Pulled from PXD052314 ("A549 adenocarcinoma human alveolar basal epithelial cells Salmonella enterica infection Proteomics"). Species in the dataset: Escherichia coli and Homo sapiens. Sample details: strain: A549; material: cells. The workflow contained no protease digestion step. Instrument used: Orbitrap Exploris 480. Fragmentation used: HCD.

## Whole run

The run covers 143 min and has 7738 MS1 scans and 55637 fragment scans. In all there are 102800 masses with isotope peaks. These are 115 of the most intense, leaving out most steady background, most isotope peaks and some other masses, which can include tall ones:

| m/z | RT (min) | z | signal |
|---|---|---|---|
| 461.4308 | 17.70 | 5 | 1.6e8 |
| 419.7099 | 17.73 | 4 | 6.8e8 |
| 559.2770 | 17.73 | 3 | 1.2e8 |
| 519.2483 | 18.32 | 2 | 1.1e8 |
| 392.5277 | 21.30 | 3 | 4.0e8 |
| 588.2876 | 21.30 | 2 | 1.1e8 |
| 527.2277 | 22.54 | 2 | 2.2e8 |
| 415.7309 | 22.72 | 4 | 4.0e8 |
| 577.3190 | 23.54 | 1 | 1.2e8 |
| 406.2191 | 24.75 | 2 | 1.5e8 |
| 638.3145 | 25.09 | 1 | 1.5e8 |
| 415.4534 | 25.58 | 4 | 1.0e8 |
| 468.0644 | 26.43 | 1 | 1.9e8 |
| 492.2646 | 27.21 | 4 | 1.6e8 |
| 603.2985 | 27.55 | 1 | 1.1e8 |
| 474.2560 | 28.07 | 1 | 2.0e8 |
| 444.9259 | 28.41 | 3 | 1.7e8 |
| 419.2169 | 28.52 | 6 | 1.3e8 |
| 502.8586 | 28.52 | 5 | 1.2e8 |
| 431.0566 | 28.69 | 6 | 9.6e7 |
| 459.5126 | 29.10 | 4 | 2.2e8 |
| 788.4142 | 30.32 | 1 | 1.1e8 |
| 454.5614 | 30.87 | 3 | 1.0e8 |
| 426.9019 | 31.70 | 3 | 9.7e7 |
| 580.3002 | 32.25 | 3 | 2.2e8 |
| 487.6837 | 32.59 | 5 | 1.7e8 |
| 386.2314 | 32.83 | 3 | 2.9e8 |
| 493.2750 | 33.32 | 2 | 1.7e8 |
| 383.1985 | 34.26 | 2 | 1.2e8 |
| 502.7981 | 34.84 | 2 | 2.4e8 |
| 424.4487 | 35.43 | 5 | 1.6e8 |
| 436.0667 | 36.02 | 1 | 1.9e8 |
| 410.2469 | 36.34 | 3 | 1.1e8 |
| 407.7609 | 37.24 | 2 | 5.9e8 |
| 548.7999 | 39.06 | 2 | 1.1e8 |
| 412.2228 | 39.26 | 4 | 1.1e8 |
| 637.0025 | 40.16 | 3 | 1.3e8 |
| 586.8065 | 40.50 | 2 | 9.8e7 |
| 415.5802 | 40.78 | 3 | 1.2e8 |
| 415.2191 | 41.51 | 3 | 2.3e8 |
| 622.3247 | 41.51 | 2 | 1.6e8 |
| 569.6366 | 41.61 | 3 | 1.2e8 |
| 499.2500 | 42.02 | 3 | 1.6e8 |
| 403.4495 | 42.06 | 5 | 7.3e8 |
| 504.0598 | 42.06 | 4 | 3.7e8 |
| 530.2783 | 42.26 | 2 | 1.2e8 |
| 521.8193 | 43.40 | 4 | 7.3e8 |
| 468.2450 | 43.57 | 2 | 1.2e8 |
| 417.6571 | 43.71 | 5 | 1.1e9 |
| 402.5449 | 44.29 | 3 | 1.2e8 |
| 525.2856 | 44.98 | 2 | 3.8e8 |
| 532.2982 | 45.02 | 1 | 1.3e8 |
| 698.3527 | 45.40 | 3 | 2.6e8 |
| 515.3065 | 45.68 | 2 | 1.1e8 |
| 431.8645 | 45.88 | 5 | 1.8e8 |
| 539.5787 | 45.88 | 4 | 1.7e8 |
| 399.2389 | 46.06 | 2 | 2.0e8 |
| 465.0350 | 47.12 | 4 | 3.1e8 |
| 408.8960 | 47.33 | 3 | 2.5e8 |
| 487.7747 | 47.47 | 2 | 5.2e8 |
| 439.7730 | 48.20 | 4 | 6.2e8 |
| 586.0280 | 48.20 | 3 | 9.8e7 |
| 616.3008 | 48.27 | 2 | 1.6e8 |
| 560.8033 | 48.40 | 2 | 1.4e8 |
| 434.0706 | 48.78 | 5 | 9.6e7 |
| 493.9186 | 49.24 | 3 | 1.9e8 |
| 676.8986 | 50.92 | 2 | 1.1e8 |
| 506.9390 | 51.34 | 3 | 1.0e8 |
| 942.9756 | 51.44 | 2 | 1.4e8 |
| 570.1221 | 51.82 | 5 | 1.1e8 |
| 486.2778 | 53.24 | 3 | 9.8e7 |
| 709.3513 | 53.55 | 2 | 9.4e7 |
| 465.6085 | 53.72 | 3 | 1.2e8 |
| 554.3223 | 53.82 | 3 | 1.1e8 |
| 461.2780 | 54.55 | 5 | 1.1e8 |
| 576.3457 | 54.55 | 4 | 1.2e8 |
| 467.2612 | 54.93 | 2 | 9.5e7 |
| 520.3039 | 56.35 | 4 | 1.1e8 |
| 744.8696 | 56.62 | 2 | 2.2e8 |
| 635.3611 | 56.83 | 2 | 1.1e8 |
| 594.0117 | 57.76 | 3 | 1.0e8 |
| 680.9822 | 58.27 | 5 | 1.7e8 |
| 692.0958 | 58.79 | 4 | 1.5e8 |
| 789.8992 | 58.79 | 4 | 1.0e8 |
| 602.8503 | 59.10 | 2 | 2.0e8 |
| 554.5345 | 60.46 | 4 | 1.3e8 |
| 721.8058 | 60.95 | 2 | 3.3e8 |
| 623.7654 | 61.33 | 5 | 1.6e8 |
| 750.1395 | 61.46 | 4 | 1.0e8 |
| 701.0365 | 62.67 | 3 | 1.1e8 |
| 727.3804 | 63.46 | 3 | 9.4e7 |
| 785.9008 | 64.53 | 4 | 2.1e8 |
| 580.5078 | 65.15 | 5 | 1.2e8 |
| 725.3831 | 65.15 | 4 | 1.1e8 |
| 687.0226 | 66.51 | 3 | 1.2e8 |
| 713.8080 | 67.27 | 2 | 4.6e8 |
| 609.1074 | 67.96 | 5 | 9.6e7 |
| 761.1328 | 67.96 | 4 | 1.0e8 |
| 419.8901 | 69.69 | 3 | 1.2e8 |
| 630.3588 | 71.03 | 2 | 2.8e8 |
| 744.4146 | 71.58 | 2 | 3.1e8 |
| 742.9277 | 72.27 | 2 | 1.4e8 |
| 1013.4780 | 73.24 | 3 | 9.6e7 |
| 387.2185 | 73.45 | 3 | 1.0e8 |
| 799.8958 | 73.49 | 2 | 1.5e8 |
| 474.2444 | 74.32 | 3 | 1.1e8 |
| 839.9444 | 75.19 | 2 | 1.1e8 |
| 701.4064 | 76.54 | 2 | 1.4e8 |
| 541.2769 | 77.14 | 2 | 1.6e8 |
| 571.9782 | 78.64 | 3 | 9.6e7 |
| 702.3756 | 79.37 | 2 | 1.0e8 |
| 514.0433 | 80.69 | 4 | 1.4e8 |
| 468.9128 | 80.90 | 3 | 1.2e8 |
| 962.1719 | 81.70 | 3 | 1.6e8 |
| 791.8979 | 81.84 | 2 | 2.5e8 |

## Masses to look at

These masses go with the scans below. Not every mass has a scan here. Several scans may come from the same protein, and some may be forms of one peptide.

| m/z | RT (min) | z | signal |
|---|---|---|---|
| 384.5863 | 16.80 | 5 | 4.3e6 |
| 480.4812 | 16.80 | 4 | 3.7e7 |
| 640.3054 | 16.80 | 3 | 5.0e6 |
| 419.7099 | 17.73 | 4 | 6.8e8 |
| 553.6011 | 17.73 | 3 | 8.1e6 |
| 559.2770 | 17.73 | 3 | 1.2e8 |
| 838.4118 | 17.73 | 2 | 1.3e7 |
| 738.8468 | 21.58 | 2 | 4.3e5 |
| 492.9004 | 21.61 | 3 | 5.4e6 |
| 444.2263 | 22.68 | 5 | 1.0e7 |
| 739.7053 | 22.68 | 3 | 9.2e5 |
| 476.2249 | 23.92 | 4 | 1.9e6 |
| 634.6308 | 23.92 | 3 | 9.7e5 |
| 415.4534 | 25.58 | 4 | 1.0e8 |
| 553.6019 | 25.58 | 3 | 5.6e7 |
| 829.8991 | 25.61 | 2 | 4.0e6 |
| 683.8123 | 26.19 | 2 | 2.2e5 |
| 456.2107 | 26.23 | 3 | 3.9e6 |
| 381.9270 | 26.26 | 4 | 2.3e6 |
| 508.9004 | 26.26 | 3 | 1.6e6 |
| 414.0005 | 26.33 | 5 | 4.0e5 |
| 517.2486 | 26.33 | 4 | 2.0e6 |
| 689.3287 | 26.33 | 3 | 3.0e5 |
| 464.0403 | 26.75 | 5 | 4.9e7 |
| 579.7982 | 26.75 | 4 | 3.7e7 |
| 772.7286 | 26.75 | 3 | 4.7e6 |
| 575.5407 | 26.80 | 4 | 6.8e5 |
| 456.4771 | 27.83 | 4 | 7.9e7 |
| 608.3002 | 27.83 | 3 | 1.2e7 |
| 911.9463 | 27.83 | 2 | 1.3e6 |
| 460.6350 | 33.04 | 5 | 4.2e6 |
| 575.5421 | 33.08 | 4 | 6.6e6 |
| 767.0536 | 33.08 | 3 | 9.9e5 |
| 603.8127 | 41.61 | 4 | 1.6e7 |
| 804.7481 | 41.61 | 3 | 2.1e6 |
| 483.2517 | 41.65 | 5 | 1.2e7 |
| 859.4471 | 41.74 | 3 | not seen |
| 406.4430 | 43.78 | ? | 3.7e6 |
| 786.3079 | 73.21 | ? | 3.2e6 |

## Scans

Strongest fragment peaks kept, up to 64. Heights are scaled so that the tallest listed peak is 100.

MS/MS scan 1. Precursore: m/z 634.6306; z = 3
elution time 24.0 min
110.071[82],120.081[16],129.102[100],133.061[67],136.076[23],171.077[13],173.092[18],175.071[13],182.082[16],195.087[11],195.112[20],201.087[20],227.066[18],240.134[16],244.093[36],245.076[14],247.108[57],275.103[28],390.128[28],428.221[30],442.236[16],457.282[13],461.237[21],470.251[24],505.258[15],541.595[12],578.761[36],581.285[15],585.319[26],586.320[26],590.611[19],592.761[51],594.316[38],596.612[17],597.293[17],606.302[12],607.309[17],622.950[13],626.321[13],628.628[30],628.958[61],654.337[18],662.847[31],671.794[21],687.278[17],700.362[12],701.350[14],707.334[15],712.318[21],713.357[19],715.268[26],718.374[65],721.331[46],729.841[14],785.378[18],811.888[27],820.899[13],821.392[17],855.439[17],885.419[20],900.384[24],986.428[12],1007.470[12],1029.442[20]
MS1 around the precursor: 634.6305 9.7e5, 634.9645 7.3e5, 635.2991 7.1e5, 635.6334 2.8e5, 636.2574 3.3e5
Potential peptides:
1. [-17.0265]-QYDSTHGKFHGTVKAEN | 99%
Fragment assignments: 110.071 immonium H, 120.081 immonium F, 133.061 y1, 136.076 immonium Y, 173.092 AE-28 internal, 195.087 HG internal, 201.087 AE internal, 244.093 y2-18, 245.076 y2-17, 247.108 a2, 275.103 b2, 390.128 b3, 428.221 y8^2, 461.237 y4, 470.251 HGKF internal, 592.761 b10^2, 594.316 y11^2, 628.628 precursor-18^3, 628.958 precursor-17^3, 654.337 y12-17^2, 662.847 y12^2, 671.794 b12^2, 687.278 a6, 700.362 y7-18, 701.350 y7-17, 712.318 b13-18^2, 715.268 b6, 718.374 y7, 721.331 b13^2, 785.378 b14^2, 811.888 b15-18^2, 820.899 b15^2, 855.439 y8, 885.419 b16^2, 900.384 b8, 1029.442 b9-18

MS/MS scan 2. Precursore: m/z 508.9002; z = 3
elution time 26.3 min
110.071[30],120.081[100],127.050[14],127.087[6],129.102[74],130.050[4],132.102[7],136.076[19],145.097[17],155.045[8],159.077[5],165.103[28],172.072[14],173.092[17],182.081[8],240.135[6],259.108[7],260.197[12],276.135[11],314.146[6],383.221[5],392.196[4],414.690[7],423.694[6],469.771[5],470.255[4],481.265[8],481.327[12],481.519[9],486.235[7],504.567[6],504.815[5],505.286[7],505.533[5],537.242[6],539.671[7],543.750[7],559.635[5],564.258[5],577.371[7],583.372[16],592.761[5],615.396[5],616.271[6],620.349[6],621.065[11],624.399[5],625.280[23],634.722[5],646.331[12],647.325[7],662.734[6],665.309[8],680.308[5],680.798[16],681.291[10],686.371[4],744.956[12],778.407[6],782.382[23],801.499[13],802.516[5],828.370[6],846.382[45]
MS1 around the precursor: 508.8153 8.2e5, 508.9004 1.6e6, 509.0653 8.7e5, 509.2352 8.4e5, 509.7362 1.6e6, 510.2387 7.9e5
Potential peptides:
1. FQYDSTHGKFHGT | 99%
Fragment assignments: 110.071 immonium H, 120.081 immonium F, 136.076 immonium Y, 159.077 y2-18, 259.108 b2-17, 276.135 b2, 314.146 y3, 392.196 y7^2, 486.235 y9^2, 543.750 y10^2, 616.271 y11-18^2, 625.280 y11^2, 646.331 y6, 680.308 y12-18^2, 680.798 y12-17^2

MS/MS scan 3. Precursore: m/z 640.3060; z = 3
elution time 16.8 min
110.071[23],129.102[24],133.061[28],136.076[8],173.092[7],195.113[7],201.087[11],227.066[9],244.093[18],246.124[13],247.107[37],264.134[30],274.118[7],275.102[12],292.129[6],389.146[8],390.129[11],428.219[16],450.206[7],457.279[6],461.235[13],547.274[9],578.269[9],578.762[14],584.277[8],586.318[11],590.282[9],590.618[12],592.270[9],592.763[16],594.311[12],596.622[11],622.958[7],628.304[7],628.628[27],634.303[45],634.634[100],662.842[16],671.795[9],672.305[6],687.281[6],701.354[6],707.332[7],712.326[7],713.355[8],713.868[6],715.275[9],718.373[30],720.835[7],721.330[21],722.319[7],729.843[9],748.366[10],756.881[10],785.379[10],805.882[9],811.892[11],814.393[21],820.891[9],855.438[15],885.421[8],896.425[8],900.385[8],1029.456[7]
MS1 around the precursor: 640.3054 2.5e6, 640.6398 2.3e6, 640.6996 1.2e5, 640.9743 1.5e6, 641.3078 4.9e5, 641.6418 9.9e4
Against scan 1, this peptide measures about 17.03 Da heavier. Recurring here: that scan's y1, y4, y7, y8, y8^2, y11^2 and y12^2. Shifted by that mass, divided by the ion's charge: scan 1's b2 to 292.129, b13^2 to 729.843.
Potential peptides:
1. QYDSTHGKFHGTVKAEN | 99%
Fragment assignments: 110.071 immonium H, 133.061 y1, 136.076 immonium Y, 173.092 AE-28 internal, 201.087 AE internal, 244.093 y2-18, 264.134 a2, 274.118 b2-18, 275.102 b2-17, 292.129 b2, 389.146 b3-18, 390.129 b3-17, 428.219 y8^2, 450.206 b8-18^2, 461.235 y4, 592.270 b10-18^2, 592.763 b10-17^2, 594.311 y11^2, 634.303 precursor-18^3, 634.634 precursor-17^3, 662.842 y12^2, 671.795 b12-17^2, 715.275 b6-17, 718.373 y7, 720.835 b13-18^2, 721.330 b13-17^2, 729.843 b13^2, 748.366 y14-17^2, 756.881 y14^2, 785.379 b14-17^2, 805.882 y15-17^2, 814.393 y15^2, 820.891 b15-17^2, 855.438 y8, 885.421 b16-17^2, 900.385 b8-17

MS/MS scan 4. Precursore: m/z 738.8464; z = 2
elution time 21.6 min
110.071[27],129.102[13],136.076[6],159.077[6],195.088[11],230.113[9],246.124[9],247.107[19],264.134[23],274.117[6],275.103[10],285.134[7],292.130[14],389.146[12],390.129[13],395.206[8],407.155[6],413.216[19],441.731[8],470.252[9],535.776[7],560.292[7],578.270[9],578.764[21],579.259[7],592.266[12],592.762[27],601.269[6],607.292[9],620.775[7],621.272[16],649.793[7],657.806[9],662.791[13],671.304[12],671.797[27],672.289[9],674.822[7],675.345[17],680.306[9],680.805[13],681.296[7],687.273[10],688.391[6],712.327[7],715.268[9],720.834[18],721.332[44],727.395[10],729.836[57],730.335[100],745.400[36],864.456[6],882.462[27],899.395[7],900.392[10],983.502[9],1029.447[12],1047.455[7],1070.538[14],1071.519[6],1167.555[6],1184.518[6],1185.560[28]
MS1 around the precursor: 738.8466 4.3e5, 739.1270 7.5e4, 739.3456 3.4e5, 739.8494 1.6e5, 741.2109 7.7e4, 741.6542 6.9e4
Against scan 3, this peptide measures about 442.22 Da lighter. Shared peaks include scan 3's b2. Shifted by that mass, divided by the ion's charge: scan 3's y8 to 413.216 (y4 here), y12^2 to 441.731 (y8^2 here), y14^2 to 535.776 (y10^2 here).
Potential peptides:
1. QYDSTHGKFHGTV | 99%
Fragment assignments: 110.071 immonium H, 136.076 immonium Y, 159.077 GT internal, 195.088 HG internal, 264.134 a2, 274.117 b2-18, 275.103 b2-17, 285.134 FH internal, 292.130 b2, 389.146 b3-18, 390.129 b3-17, 395.206 y4-18, 407.155 b3, 413.216 y4, 441.731 y8^2, 470.252 HGKF internal, 535.776 y10^2, 560.292 y5, 592.266 b10-18^2, 592.762 b10-17^2, 601.269 b10^2, 620.775 b11-18^2, 621.272 b11-17^2, 671.304 b12-18^2, 671.797 b12-17^2, 674.822 y12^2, 680.306 b12^2, 680.805 b12^2 isotope, 688.391 y6, 715.268 b6-17, 727.395 y7-18, 729.836 precursor-18^2, 730.335 precursor-17^2, 745.400 y7, 864.456 y8-18, 882.462 y8, 899.395 b8-18, 900.392 b8-17, 983.502 y9, 1047.455 b9-17, 1070.538 y10, 1167.555 y11-18, 1184.518 b10-17, 1185.560 y11

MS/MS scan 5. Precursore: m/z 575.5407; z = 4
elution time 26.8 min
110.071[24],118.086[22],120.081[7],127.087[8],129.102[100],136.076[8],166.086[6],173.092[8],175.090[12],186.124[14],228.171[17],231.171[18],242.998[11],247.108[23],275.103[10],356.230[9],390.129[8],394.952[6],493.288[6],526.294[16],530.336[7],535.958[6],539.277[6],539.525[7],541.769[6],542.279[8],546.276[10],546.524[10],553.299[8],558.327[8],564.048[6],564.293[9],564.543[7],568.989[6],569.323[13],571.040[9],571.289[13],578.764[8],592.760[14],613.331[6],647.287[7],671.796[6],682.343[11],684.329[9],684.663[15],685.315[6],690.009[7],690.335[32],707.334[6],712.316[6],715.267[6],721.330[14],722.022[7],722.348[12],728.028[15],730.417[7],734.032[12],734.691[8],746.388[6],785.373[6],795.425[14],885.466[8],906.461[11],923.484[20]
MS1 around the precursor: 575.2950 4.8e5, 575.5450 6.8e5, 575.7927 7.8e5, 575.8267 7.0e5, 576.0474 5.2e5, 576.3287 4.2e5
Against scan 1, the neutral mass is about 397.26 Da heavier. Recurring here: scan 1's b2, b3, b6, b10^2, b12^2, b13^2 and b14^2. Shifted by that mass: that scan's y1 to 530.336 (y5 here).
Potential peptides:
1. [-17.0265]-QYDSTHGKFHGTVKAENGKLV | 99%
Fragment assignments: 110.071 immonium H, 118.086 y1, 120.081 immonium F, 136.076 immonium Y, 231.171 y2, 247.108 a2, 275.103 b2, 390.129 b3, 530.336 y5, 558.327 y11^2, 571.040 precursor-18^4, 571.289 precursor-17^4, 592.760 b10^2, 671.796 b12^2, 690.335 b19^3, 712.316 b13-18^2, 715.267 b6, 721.330 b13^2, 728.028 b20^3, 730.417 y7, 785.373 b14^2

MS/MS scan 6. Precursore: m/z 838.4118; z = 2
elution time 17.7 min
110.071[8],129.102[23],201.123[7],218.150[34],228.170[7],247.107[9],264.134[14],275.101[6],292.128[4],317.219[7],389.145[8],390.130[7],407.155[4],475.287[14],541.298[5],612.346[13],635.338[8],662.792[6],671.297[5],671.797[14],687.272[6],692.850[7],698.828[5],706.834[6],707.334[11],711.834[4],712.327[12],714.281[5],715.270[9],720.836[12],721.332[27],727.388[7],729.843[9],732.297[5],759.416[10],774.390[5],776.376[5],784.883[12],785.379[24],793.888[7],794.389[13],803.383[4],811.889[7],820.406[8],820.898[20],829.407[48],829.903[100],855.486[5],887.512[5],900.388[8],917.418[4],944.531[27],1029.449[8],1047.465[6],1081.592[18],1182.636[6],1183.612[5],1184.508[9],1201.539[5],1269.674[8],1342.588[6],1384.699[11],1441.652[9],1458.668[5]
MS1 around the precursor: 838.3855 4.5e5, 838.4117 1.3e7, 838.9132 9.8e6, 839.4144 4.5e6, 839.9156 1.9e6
Relative to scan 4, this peptide measures about 199.13 Da heavier. Shared peaks include that scan's b2 and b3. Moved by the same mass: that scan's y4 to 612.346 (y6 here), y5 to 759.416 (y7 here), y6 to 887.512 (y8 here), y7 to 944.531 (y9 here), y8 to 1081.592 (y10 here).
Potential peptides:
1. QYDSTHGKFHGTVKA | 99%
Fragment assignments: 110.071 immonium H, 201.123 y2-17, 218.150 y2, 228.170 VK internal, 264.134 a2, 275.101 b2-17, 292.128 b2, 317.219 y3, 389.145 b3-18, 390.130 b3-17, 407.155 b3, 475.287 y5, 541.298 y10^2, 612.346 y6, 635.338 y12^2, 671.297 b12-18^2, 671.797 b12-17^2, 692.850 y13^2, 714.281 b6-18, 715.270 b6-17, 720.836 b13-18^2, 721.332 b13-17^2, 729.843 b13^2, 732.297 b6, 759.416 y7, 774.390 y14^2, 784.883 b14-18^2, 785.379 b14-17^2, 793.888 b14^2, 794.389 b14^2 isotope, 829.407 precursor-18^2, 829.903 precursor-17^2, 887.512 y8, 900.388 b8-17, 917.418 b8, 944.531 y9, 1047.465 b9-17, 1081.592 y10, 1182.636 y11, 1184.508 b10-17, 1201.539 b10, 1269.674 y12, 1342.588 b12-17, 1384.699 y13, 1441.652 b13-17, 1458.668 b13

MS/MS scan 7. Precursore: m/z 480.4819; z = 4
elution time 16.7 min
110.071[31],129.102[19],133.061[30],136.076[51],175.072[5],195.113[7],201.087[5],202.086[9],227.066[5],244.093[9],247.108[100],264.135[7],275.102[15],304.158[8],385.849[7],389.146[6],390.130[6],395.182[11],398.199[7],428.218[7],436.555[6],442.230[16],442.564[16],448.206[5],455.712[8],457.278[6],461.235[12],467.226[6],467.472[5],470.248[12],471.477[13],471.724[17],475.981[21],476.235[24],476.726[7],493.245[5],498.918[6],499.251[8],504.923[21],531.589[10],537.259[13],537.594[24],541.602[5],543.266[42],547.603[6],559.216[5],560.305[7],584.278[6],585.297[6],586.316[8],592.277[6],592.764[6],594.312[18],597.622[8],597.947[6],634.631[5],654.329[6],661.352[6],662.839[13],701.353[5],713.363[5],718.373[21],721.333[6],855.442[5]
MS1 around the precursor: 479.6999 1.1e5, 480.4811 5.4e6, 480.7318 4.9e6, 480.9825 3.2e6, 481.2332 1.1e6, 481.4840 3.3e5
Same neutral mass as scan 3, in a different charge state and at about the same time. Recurring here: scan 3's y1, y4, y7, y8^2, y11^2 and y12^2.
Potential peptides:
1. QYDSTHGKFHGTVKAEN | 99%
Fragment assignments: 110.071 immonium H, 133.061 y1, 136.076 immonium Y, 201.087 AE internal, 244.093 y2-18, 264.135 a2, 275.102 b2-17, 389.146 b3-18, 390.130 b3-17, 428.218 y8^2, 442.230 y12^3, 442.564 y12^3 isotope, 461.235 y4, 470.248 HGKF internal, 475.981 precursor-18^4, 476.235 precursor-18^4 isotope, 493.245 y9-17^2, 504.923 y14^3, 543.266 y15^3, 560.305 y5, 592.764 b10-17^2, 594.312 y11^2, 597.622 y16^3, 654.329 y12-17^2, 661.352 y6, 662.839 y12^2, 701.353 y7-17, 713.363 y13^2, 718.373 y7, 721.333 b13-17^2

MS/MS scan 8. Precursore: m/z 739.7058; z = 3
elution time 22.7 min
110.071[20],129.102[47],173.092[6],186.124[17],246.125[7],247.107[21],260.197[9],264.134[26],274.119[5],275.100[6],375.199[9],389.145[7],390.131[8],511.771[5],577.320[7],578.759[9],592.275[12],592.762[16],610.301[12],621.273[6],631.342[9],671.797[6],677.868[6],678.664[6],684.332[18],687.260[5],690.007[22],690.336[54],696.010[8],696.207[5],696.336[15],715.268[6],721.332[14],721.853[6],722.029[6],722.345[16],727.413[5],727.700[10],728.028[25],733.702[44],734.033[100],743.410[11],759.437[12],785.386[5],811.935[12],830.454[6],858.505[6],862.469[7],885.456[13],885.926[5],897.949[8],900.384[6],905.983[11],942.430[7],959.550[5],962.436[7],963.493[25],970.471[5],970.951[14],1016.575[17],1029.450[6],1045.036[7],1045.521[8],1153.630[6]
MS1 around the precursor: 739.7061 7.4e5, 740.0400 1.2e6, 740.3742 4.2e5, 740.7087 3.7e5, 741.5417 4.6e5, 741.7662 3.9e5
Against scan 7, this peptide measures about 298.20 Da heavier. Moved by the same mass, divided by the ion's charge: scan 7's y4 to 759.437 (y7 here), y5 to 858.505 (y8 here), y6 to 959.550 (y9 here), y7 to 1016.575 (y10 here), y8^2 to 577.320 (y11^2 here).
Potential peptides:
1. QYDSTHGKFHGTVKAENGKL | 99%
Fragment assignments: 110.071 immonium H, 186.124 GK internal, 260.197 y2, 264.134 a2, 274.119 b2-18, 275.100 b2-17, 389.145 b3-18, 390.131 b3-17, 577.320 y11^2, 592.275 b10-18^2, 592.762 b10-17^2, 621.273 b11-17^2, 631.342 y6, 671.797 b12-17^2, 715.268 b6-17, 721.332 b13-17^2, 733.702 precursor-18^3, 734.033 precursor-17^3, 743.410 y14^2, 759.437 y7, 785.386 b14-17^2, 811.935 y15^2, 858.505 y8, 862.469 y16^2, 900.384 b8-17, 905.983 y17^2, 942.430 b17-17^2, 959.550 y9, 963.493 y18^2, 970.951 b18-17^2, 1016.575 y10, 1045.036 y19^2, 1153.630 y11

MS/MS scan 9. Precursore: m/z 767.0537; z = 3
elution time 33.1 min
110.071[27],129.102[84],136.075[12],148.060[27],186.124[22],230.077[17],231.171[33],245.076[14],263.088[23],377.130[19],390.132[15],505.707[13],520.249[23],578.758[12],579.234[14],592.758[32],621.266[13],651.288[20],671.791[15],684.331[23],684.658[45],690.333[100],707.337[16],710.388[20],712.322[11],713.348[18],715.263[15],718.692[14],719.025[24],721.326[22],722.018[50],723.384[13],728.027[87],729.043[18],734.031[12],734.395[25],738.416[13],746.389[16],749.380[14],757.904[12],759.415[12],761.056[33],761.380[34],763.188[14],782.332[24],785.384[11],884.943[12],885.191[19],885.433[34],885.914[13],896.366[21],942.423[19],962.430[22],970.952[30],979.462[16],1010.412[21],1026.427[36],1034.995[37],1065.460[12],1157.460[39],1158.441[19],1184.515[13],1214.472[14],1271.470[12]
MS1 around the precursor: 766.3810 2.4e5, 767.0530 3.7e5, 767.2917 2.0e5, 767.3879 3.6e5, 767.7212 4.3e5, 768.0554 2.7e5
The same neutral mass as scan 5, at another charge, but 6 min later. The peaks in common include that scan's b3, b6, b10^2, b12^2, b13^2, b14^2 and y2.
Potential peptides:
1. [-17.0265]-QYDSTHGKFHGTVKAENGKLV | 99%
Fragment assignments: 110.071 immonium H, 136.075 immonium Y, 231.171 y2, 390.132 b3, 592.758 b10^2, 621.266 b11^2, 671.791 b12^2, 712.322 b13-18^2, 715.263 b6, 721.326 b13^2, 761.056 precursor-18^3, 761.380 precursor-17^3, 785.384 b14^2, 942.423 b17^2, 962.430 b18-17^2, 970.952 b18^2, 1034.995 b19^2, 1184.515 b10

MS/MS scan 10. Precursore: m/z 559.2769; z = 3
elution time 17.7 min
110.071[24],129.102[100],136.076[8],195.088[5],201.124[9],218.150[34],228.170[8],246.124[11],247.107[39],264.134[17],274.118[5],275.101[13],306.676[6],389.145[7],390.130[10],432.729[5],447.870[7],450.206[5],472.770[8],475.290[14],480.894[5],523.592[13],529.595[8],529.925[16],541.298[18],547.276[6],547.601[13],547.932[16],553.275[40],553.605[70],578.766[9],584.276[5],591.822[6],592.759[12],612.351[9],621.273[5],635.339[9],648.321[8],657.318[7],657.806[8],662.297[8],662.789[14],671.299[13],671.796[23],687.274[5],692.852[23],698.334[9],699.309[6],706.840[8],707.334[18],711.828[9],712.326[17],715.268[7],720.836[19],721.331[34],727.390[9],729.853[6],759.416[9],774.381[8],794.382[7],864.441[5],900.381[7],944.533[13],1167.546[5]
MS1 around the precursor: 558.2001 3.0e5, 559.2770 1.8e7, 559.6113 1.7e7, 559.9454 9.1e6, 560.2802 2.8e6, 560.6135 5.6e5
Same neutral mass as scan 6, at another charge and at about the same time. Shared peaks include that scan's y5, y6, y7, y9, y10^2, y12^2, y13^2 and y14^2.
Potential peptides:
1. QYDSTHGKFHGTVKA | 99%
Fragment assignments: 110.071 immonium H, 136.076 immonium Y, 195.088 HG internal, 201.124 y2-17, 218.150 y2, 228.170 VK internal, 264.134 a2, 274.118 b2-18, 275.101 b2-17, 306.676 y6^2, 389.145 b3-18, 390.130 b3-17, 450.206 b8-18^2, 472.770 y9^2, 475.290 y5, 541.298 y10^2, 553.275 precursor-18^3, 553.605 precursor-17^3, 591.822 y11^2, 592.759 b10-17^2, 612.351 y6, 621.273 b11-17^2, 635.339 y12^2, 671.299 b12-18^2, 671.796 b12-17^2, 692.852 y13^2, 715.268 b6-17, 720.836 b13-18^2, 721.331 b13-17^2, 759.416 y7, 774.381 y14^2, 900.381 b8-17, 944.533 y9

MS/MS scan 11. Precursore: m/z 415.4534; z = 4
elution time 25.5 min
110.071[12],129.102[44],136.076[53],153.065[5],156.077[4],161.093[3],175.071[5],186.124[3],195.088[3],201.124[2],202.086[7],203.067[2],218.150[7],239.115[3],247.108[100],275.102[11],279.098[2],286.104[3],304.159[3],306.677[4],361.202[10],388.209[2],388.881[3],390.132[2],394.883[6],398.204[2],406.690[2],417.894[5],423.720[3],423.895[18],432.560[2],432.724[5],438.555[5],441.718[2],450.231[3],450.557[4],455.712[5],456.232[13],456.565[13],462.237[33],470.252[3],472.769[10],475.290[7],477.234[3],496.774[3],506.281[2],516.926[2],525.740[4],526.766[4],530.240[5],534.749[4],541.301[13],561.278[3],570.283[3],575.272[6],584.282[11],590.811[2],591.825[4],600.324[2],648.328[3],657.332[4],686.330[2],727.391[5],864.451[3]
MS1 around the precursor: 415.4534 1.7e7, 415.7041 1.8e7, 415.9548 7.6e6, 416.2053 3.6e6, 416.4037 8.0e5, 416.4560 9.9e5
Relative to scan 10, the neutral mass is about 17.02 Da lighter. Recurring here: that scan's y2, y5, y6^2, y9^2, y10^2 and y11^2.
Potential peptides:
1. [-17.0265]-QYDSTHGKFHGTVKA | 99%
Fragment assignments: 110.071 immonium H, 136.076 immonium Y, 175.071 DS-28 internal, 186.124 GK internal, 195.088 HG internal, 201.124 y2-17, 203.067 DS internal, 218.150 y2, 239.115 TH internal, 247.108 a2, 275.102 b2, 279.098 YD internal, 306.677 y6^2, 361.202 y10^3, 390.132 b3, 394.883 y11^3, 423.895 y12^3, 462.237 y13^3, 470.252 HGKF internal, 472.769 y9^2, 475.290 y5, 541.301 y10^2, 591.825 y11^2

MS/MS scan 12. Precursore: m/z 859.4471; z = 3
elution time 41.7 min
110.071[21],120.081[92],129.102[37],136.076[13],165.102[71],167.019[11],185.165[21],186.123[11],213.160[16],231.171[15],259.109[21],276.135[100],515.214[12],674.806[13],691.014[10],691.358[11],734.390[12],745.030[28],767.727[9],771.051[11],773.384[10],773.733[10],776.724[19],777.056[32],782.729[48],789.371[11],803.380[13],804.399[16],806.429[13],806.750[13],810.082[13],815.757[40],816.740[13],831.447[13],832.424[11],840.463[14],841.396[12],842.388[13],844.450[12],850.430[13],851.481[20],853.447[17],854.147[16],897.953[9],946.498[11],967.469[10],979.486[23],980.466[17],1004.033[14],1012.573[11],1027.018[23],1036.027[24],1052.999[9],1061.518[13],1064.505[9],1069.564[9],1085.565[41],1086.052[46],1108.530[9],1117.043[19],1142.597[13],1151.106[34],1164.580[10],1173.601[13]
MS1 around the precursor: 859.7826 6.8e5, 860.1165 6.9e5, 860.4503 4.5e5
Compared with scan 2, this peptide measures about 1051.64 Da heavier. The peaks in common include scan 2's b2. Shifted by that mass, divided by the ion's charge: scan 2's y10^2 to 1069.564 (y20^2 here), y11^2 to 1151.106 (y21^2 here).
Potential peptides:
1. FQYDSTHGKFHGTVKAENGKLVI | 90%
Fragment assignments: 110.071 immonium H, 120.081 immonium F, 136.076 immonium Y, 213.160 y2-18, 231.171 y2, 259.109 b2-17, 276.135 b2, 674.806 b11^2, 803.380 b14^2, 853.447 precursor-18^3, 967.469 b17^2, 1052.999 b19^2, 1069.564 y20^2, 1108.530 b20-17^2, 1117.043 b20^2, 1142.597 y21-17^2, 1151.106 y21^2, 1164.580 b21-18^2, 1173.601 b21^2

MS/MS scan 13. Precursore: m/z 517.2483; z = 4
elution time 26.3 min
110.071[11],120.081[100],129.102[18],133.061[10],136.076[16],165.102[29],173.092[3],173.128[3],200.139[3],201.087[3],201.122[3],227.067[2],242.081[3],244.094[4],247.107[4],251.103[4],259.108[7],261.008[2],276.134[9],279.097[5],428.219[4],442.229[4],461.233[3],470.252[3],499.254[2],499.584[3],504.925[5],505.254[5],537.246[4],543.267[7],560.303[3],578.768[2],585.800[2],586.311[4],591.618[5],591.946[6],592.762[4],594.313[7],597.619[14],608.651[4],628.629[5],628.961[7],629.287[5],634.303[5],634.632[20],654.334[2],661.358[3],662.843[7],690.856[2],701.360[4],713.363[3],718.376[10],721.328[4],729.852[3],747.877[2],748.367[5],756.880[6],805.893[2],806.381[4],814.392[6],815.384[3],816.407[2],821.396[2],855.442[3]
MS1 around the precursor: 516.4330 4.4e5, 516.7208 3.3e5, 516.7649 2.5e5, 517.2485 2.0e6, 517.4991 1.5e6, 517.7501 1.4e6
Against scan 7, this peptide measures about 147.07 Da heavier. Recurring here: that scan's y8^2, y11^2, y12^2, y12^3, y13^2, y14^3, y15^3 and y16^3.
Potential peptides:
1. FQYDSTHGKFHGTVKAEN | 99%
Fragment assignments: 110.071 immonium H, 120.081 immonium F, 133.061 y1, 136.076 immonium Y, 173.092 AE-28 internal, 173.128 TV-28 internal, 200.139 KA internal, 201.087 AE internal, 201.122 TV internal, 244.094 y2-18, 251.103 YD-28 internal, 259.108 b2-17, 276.134 b2, 279.097 YD internal, 428.219 y8^2, 442.229 y12^3, 461.233 y4, 470.252 HGKF internal, 504.925 y14^3, 543.267 y15^3, 560.303 y5, 585.800 y11-17^2, 594.313 y11^2, 597.619 y16^3, 654.334 y12-17^2, 661.358 y6, 662.843 y12^2, 713.363 y13^2, 718.376 y7, 747.877 y14-18^2, 748.367 y14-17^2, 756.880 y14^2, 805.893 y15-17^2, 814.392 y15^2, 855.442 y8

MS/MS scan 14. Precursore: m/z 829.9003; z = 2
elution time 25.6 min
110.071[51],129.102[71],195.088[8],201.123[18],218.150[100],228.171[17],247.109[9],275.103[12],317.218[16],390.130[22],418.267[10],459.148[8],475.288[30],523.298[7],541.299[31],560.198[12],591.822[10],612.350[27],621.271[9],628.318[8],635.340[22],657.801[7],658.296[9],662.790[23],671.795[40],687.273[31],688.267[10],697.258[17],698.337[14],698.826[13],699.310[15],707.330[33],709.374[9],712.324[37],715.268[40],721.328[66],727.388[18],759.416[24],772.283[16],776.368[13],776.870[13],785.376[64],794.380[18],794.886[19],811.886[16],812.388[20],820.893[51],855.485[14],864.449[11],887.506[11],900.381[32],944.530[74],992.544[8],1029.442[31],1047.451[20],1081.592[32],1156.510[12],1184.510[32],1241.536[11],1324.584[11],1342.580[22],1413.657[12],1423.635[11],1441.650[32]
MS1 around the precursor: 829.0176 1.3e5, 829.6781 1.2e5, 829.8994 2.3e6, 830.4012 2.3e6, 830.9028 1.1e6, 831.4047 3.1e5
Same neutral mass as scan 11, at another charge and at about the same time. The peaks in common include that scan's b2, b3, y2, y5, y10^2 and y11^2.
Potential peptides:
1. [-17.0265]-QYDSTHGKFHGTVKA | 99%
Fragment assignments: 110.071 immonium H, 195.088 HG internal, 201.123 y2-17, 218.150 y2, 228.171 VK internal, 247.109 a2, 275.103 b2, 317.218 y3, 390.130 b3, 418.267 y4, 459.148 b4-18, 475.288 y5, 541.299 y10^2, 560.198 b5-18, 591.822 y11^2, 612.350 y6, 621.271 b11^2, 635.340 y12^2, 662.790 b12-18^2, 671.795 b12^2, 687.273 a6, 697.258 b6-18, 712.324 b13-18^2, 715.268 b6, 721.328 b13^2, 759.416 y7, 772.283 b7, 776.368 b14-18^2, 776.870 b14-17^2, 785.376 b14^2, 820.893 precursor-18^2, 887.506 y8, 900.381 b8, 944.530 y9, 1029.442 b9-18, 1047.451 b9, 1081.592 y10, 1156.510 a10, 1184.510 b10, 1241.536 b11, 1342.580 b12, 1413.657 a13, 1423.635 b13-18, 1441.650 b13

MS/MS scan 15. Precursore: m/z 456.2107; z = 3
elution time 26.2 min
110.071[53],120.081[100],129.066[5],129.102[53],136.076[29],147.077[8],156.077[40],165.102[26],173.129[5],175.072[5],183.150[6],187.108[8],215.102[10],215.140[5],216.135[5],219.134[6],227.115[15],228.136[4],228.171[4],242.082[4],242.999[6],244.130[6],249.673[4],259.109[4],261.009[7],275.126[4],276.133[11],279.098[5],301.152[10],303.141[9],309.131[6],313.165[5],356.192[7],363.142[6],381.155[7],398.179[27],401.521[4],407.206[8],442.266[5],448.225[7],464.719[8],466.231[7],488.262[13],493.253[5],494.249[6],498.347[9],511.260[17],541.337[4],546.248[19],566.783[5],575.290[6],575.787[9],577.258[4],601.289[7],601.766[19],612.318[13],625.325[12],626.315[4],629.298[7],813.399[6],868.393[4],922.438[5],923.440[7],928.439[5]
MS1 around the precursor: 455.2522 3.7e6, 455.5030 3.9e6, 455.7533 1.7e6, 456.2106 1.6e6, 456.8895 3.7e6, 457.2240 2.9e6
Against scan 2, the neutral mass is about 158.07 Da lighter. Recurring here: scan 2's b2. Shifted by that mass, divided by the ion's charge: that scan's y3 to 156.077 (y1 here), y6 to 488.262 (y4 here), y7^2 to 313.165 (y5^2 here), y9^2 to 407.206 (y7^2 here), y10^2 to 464.719 (y8^2 here).
Potential peptides:
1. FQYDSTHGKFH | 99%
Fragment assignments: 110.071 immonium H, 120.081 immonium F, 136.076 immonium Y, 156.077 y1, 259.109 b2-17, 276.133 b2, 279.098 YD internal, 303.141 y2, 313.165 y5^2, 407.206 y7^2, 464.719 y8^2, 488.262 y4, 546.248 y9^2, 601.766 y10-17^2, 625.325 y5, 813.399 y7, 928.439 y8

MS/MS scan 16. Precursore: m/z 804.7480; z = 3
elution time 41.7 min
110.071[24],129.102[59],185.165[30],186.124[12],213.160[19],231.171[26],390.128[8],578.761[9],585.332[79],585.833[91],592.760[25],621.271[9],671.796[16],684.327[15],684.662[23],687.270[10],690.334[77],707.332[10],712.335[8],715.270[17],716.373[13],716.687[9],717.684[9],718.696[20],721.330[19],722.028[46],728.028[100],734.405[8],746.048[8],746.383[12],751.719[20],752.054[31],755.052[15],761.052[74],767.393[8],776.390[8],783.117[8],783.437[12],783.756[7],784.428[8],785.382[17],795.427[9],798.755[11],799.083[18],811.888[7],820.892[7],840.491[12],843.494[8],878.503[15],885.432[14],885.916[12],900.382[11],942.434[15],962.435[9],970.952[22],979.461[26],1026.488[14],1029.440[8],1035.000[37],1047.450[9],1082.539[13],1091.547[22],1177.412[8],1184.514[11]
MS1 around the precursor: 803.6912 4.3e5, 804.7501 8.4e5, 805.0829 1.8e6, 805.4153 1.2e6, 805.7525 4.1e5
Relative to scan 9, this peptide measures about 113.08 Da heavier. Shared peaks include that scan's b10^2, b11^2, b12^2, b13^2, b14^2, b17^2, b18^2 and b19^2.
Potential peptides:
1. [-17.0265]-QYDSTHGKFHGTVKAENGKLVI | 99%
Fragment assignments: 110.071 immonium H, 213.160 y2-18, 231.171 y2, 390.128 b3, 592.760 b10^2, 621.271 b11^2, 671.796 b12^2, 687.270 a6, 712.335 b13-18^2, 715.270 b6, 721.330 b13^2, 785.382 b14^2, 798.755 precursor-18^3, 799.083 precursor-17^3, 811.888 b15-18^2, 820.892 b15^2, 840.491 y16-18^2, 843.494 y8, 885.432 b16^2, 900.382 b8, 942.434 b17^2, 962.435 b18-17^2, 970.952 b18^2, 1026.488 b19-17^2, 1029.440 b9-18, 1035.000 b19^2, 1047.450 b9, 1082.539 b20-18^2, 1091.547 b20^2, 1184.514 b10

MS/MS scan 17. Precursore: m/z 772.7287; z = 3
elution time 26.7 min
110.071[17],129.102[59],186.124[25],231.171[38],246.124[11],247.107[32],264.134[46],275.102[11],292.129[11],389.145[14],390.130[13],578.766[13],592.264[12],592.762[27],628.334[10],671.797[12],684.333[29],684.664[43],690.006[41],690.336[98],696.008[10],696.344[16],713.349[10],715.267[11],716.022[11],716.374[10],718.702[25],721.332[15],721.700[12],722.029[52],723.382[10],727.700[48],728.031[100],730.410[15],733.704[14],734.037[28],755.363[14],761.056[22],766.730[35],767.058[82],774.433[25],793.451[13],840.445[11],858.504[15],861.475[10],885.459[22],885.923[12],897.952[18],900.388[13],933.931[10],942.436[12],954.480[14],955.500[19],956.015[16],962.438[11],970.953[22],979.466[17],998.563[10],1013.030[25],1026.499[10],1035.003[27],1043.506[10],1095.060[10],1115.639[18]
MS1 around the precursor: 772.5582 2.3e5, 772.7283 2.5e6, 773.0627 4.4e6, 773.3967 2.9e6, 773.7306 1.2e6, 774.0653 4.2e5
Against scan 9, the neutral mass is about 17.02 Da heavier. The peaks in common include scan 9's y2. Shifted by that mass, divided by the ion's charge: scan 9's b18^2 to 979.466, b19^2 to 1043.506.
Potential peptides:
1. QYDSTHGKFHGTVKAENGKLV | 90%
Fragment assignments: 110.071 immonium H, 231.171 y2, 264.134 a2, 275.102 b2-17, 292.129 b2, 389.145 b3-18, 390.130 b3-17, 592.264 b10-18^2, 592.762 b10-17^2, 671.797 b12-17^2, 715.267 b6-17, 721.332 b13-17^2, 730.410 y7, 766.730 precursor-18^3, 767.058 precursor-17^3, 858.504 y8, 861.475 y16^2, 900.388 b8-17, 942.436 b17-17^2, 970.953 b18-17^2, 979.466 b18^2, 1013.030 y19^2, 1035.003 b19-17^2, 1043.506 b19^2, 1115.639 y11

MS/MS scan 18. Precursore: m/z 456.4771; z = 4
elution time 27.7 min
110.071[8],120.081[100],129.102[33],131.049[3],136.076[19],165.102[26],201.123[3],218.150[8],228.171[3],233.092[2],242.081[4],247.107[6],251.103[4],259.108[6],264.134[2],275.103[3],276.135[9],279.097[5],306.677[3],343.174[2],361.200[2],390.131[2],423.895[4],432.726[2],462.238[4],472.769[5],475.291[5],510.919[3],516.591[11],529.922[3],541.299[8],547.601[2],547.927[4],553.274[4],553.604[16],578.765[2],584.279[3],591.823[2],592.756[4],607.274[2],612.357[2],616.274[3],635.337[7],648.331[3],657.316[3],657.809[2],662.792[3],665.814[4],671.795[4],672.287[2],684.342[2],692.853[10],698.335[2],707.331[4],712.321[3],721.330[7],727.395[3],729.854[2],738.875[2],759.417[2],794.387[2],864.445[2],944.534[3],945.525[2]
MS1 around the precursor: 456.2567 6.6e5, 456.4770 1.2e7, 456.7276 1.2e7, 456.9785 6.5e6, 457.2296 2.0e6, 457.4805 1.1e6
Against scan 6, the neutral mass is about 147.07 Da heavier. Recurring here: scan 6's y2, y5, y7, y9, y10^2, y12^2 and y13^2.
Potential peptides:
1. FQYDSTHGKFHGTVKA | 99%
Fragment assignments: 110.071 immonium H, 120.081 immonium F, 136.076 immonium Y, 201.123 y2-17, 218.150 y2, 228.171 VK internal, 251.103 YD-28 internal, 259.108 b2-17, 276.135 b2, 279.097 YD internal, 306.677 y6^2, 361.200 y10^3, 423.895 y12^3, 462.238 y13^3, 472.769 y9^2, 475.291 y5, 516.591 y14^3, 541.299 y10^2, 591.823 y11^2, 635.337 y12^2, 684.342 y13-17^2, 692.853 y13^2, 759.417 y7, 944.534 y9

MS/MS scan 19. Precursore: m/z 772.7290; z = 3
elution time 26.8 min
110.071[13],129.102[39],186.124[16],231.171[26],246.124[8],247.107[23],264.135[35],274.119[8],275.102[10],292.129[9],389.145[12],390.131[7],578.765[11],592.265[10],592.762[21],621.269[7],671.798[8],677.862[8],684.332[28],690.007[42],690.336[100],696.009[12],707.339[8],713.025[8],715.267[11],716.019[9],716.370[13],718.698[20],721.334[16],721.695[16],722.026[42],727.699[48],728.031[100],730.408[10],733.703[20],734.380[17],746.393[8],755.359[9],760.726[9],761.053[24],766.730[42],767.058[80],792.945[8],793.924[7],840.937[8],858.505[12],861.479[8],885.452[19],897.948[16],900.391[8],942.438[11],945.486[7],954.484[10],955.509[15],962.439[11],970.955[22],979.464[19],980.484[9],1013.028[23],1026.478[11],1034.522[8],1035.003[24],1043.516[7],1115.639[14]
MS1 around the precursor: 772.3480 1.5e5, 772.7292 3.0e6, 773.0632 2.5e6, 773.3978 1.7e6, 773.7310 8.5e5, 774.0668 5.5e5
The same precursor as scan 17 and at about the same time. Recurring here: scan 17's b18^2, b19^2, y2, y7, y8, y11, y16^2 and y19^2.
Potential peptides:
1. QYDSTHGKFHGTVKAENGKLV | 90%
Fragment assignments: 110.071 immonium H, 186.124 GK internal, 231.171 y2, 264.135 a2, 274.119 b2-18, 275.102 b2-17, 292.129 b2, 389.145 b3-18, 390.131 b3-17, 592.265 b10-18^2, 592.762 b10-17^2, 621.269 b11-17^2, 671.798 b12-17^2, 715.267 b6-17, 721.334 b13-17^2, 730.408 y7, 766.730 precursor-18^3, 767.058 precursor-17^3, 792.945 y15^2, 858.505 y8, 861.479 y16^2, 900.391 b8-17, 942.438 b17-17^2, 955.509 y18^2, 970.955 b18-17^2, 979.464 b18^2, 1013.028 y19^2, 1035.003 b19-17^2, 1043.516 b19^2, 1115.639 y11

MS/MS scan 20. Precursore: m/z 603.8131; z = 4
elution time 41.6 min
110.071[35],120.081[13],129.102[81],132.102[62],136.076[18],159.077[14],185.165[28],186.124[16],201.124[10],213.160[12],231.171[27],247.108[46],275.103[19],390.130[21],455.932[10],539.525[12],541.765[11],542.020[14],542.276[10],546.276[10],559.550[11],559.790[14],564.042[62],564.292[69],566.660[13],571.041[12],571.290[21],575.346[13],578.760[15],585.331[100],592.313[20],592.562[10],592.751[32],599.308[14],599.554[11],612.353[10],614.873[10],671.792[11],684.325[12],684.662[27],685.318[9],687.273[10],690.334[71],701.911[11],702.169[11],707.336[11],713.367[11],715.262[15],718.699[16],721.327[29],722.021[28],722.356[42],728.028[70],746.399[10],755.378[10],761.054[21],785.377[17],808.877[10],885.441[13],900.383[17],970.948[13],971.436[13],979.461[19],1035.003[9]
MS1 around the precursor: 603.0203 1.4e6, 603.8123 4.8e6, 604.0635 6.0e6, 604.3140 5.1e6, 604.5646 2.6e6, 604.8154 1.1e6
Same neutral mass as scan 16, at another charge and at about the same time. The peaks in common include that scan's b8, b10^2, b12^2, b13^2, b14^2, b18^2, b19^2 and y2.
Potential peptides:
1. [-17.0265]-QYDSTHGKFHGTVKAENGKLVI | 99%
Fragment assignments: 110.071 immonium H, 120.081 immonium F, 132.102 y1, 136.076 immonium Y, 159.077 GT internal, 186.124 GK internal, 201.124 TV internal, 213.160 y2-18, 231.171 y2, 247.108 a2, 275.103 b2, 390.130 b3, 455.932 y13^3, 566.660 y16^3, 592.751 b10^2, 599.308 precursor-18^4, 599.554 precursor-17^4, 612.353 y17^3, 614.873 y12^2, 671.792 b12^2, 687.273 a6, 690.334 b19^3, 715.262 b6, 721.327 b13^2, 728.028 b20^3, 761.054 b21^3, 785.377 b14^2, 900.383 b8, 970.948 b18^2, 1035.003 b19^2

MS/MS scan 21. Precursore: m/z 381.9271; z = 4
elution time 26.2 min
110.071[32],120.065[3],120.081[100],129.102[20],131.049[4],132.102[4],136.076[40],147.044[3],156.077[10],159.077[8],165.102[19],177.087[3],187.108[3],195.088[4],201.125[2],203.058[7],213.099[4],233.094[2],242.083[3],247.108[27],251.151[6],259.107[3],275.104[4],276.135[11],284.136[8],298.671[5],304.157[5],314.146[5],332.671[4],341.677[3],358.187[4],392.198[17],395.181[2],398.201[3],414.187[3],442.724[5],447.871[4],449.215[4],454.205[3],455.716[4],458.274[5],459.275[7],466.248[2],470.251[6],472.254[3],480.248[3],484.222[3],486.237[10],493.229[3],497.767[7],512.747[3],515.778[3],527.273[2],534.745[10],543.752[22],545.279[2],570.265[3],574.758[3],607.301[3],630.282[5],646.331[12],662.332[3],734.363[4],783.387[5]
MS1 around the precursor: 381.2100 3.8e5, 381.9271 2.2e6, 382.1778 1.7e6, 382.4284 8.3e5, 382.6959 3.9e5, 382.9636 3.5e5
Same neutral mass as scan 2, at another charge and at about the same time. Recurring here: that scan's b2, y3, y6, y7^2, y9^2 and y10^2.
Potential peptides:
1. FQYDSTHGKFHGT | 99%
Fragment assignments: 110.071 immonium H, 120.065 y1, 120.081 immonium F, 136.076 immonium Y, 159.077 y2-18, 177.087 y2, 195.088 HG internal, 259.107 b2-17, 276.135 b2, 314.146 y3, 392.198 y7^2, 442.724 y8^2, 470.251 HGKF internal, 486.237 y9^2, 534.745 y10-18^2, 543.752 y10^2, 646.331 y6, 783.387 y7

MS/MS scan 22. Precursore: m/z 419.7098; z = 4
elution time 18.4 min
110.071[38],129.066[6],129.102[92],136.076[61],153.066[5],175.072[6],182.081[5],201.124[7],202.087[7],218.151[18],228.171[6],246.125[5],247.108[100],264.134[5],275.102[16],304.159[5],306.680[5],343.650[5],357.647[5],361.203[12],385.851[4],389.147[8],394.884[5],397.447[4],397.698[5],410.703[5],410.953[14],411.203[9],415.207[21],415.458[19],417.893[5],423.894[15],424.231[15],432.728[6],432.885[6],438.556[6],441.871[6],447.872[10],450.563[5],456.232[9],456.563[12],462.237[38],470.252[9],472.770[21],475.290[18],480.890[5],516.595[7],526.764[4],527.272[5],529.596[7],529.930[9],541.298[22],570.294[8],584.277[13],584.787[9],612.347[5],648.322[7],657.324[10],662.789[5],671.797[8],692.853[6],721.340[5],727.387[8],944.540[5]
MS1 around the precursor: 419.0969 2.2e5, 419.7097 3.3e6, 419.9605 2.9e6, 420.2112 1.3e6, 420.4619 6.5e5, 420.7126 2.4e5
Same neutral mass as scan 6, in a different charge state. Shared peaks include that scan's y2, y5, y6, y9, y10^2 and y13^2.
Potential peptides:
1. QYDSTHGKFHGTVKA | 99%
Fragment assignments: 110.071 immonium H, 136.076 immonium Y, 201.124 y2-17, 218.151 y2, 228.171 VK internal, 264.134 a2, 275.102 b2-17, 306.680 y6^2, 357.647 b6-18^2, 361.203 y10^3, 389.147 b3-18, 394.884 y11^3, 415.207 precursor-18^4, 415.458 precursor-17^4, 423.894 y12^3, 424.231 THGK internal, 462.237 y13^3, 470.252 HGKF internal, 472.770 y9^2, 475.290 y5, 516.595 y14^3, 529.596 b14^3, 529.930 b14^3 isotope, 541.298 y10^2, 612.347 y6, 671.797 b12-17^2, 692.853 y13^2, 944.540 y9

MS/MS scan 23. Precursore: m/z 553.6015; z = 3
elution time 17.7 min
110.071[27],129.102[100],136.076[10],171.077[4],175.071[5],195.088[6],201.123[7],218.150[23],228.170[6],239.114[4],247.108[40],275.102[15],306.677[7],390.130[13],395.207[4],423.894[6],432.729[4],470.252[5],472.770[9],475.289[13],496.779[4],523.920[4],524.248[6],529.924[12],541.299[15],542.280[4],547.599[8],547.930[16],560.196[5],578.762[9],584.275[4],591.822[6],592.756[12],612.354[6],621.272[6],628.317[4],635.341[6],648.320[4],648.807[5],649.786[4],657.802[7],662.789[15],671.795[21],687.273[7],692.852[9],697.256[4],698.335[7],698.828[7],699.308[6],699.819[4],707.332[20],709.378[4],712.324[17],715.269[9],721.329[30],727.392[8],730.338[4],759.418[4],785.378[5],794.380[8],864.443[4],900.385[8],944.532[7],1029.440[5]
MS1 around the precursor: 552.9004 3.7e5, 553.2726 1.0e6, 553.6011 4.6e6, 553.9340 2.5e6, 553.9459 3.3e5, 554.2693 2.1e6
Same neutral mass as scan 11, in a different charge state, but 8 min earlier. Shared peaks include that scan's b3, y2, y5, y6^2, y9^2, y10^2, y11^2 and y12^3.
Potential peptides:
1. [-17.0265]-QYDSTHGKFHGTVKA | 99%
Fragment assignments: 110.071 immonium H, 136.076 immonium Y, 195.088 HG internal, 201.123 y2-17, 218.150 y2, 228.170 VK internal, 239.114 TH internal, 247.108 a2, 275.102 b2, 306.677 y6^2, 390.130 b3, 423.894 y12^3, 470.252 HGKF internal, 472.770 y9^2, 475.289 y5, 541.299 y10^2, 547.599 precursor-18^3, 547.930 precursor-17^3, 560.196 b5-18, 591.822 y11^2, 592.756 b10^2, 621.272 b11^2, 635.341 y12^2, 662.789 b12-18^2, 671.795 b12^2, 687.273 a6, 692.852 y13^2, 697.256 b6-18, 712.324 b13-18^2, 715.269 b6, 721.329 b13^2, 759.418 y7, 785.378 b14^2, 900.385 b8, 944.532 y9, 1029.440 b9-18

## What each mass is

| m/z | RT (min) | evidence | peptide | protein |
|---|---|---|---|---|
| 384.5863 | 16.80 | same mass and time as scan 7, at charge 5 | QYDSTHGKFHGTVKAEN | GAPDH |
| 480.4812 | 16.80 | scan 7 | QYDSTHGKFHGTVKAEN | GAPDH |
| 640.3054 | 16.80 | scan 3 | QYDSTHGKFHGTVKAEN | GAPDH |
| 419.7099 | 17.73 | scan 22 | QYDSTHGKFHGTVKA | GAPDH |
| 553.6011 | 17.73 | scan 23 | [-17.0265]-QYDSTHGKFHGTVKA | GAPDH |
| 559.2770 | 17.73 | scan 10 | QYDSTHGKFHGTVKA | GAPDH |
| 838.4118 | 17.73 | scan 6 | QYDSTHGKFHGTVKA | GAPDH |
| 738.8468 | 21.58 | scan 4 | QYDSTHGKFHGTV | GAPDH |
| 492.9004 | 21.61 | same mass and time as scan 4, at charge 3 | QYDSTHGKFHGTV | GAPDH |
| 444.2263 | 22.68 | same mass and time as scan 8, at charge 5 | QYDSTHGKFHGTVKAENGKL | GAPDH |
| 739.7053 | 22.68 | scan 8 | QYDSTHGKFHGTVKAENGKL | GAPDH |
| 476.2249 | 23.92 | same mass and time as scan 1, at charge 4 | [-17.0265]-QYDSTHGKFHGTVKAEN | GAPDH |
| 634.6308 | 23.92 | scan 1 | [-17.0265]-QYDSTHGKFHGTVKAEN | GAPDH |
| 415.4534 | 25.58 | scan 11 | [-17.0265]-QYDSTHGKFHGTVKA | GAPDH |
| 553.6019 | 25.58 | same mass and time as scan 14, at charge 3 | [-17.0265]-QYDSTHGKFHGTVKA | GAPDH |
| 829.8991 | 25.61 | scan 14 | [-17.0265]-QYDSTHGKFHGTVKA | GAPDH |
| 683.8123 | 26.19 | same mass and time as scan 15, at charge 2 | FQYDSTHGKFH | GAPDH |
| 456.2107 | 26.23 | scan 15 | FQYDSTHGKFH | GAPDH |
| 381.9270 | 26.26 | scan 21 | FQYDSTHGKFHGT | GAPDH |
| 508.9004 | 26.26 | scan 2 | FQYDSTHGKFHGT | GAPDH |
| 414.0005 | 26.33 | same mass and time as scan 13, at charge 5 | FQYDSTHGKFHGTVKAEN | GAPDH |
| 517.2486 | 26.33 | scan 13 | FQYDSTHGKFHGTVKAEN | GAPDH |
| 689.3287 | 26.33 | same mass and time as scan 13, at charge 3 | FQYDSTHGKFHGTVKAEN | GAPDH |
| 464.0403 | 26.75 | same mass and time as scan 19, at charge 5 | QYDSTHGKFHGTVKAENGKLV | GAPDH |
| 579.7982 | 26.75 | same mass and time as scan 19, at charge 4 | QYDSTHGKFHGTVKAENGKLV | GAPDH |
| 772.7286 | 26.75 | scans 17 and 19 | QYDSTHGKFHGTVKAENGKLV | GAPDH |
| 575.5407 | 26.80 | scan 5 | [-17.0265]-QYDSTHGKFHGTVKAENGKLV | GAPDH |
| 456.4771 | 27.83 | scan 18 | FQYDSTHGKFHGTVKA | GAPDH |
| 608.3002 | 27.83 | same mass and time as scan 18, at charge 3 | FQYDSTHGKFHGTVKA | GAPDH |
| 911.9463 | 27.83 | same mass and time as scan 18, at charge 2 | FQYDSTHGKFHGTVKA | GAPDH |
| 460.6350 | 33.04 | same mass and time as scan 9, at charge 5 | [-17.0265]-QYDSTHGKFHGTVKAENGKLV | GAPDH |
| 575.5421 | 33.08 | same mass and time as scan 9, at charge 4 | [-17.0265]-QYDSTHGKFHGTVKAENGKLV | GAPDH |
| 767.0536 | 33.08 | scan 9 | [-17.0265]-QYDSTHGKFHGTVKAENGKLV | GAPDH |
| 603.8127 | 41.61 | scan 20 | [-17.0265]-QYDSTHGKFHGTVKAENGKLVI | GAPDH |
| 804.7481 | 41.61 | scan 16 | [-17.0265]-QYDSTHGKFHGTVKAENGKLVI | GAPDH |
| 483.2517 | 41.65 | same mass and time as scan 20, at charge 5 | [-17.0265]-QYDSTHGKFHGTVKAENGKLVI | GAPDH |
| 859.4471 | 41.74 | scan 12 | FQYDSTHGKFHGTVKAENGKLVI | GAPDH |
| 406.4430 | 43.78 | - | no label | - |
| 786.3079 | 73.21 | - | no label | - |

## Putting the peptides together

- Scans 1, 2, 3, 4, 5, 6, 7, 8, 9, 10, 11, 12, 13, 14, 15, 16, 17, 18, 19, 20, 21, 22 and 23: 11 peptides of Glyceraldehyde-3-phosphate dehydrogenase (GAPDH, P04406). These scans cover residues 47-69 of its 335 residues.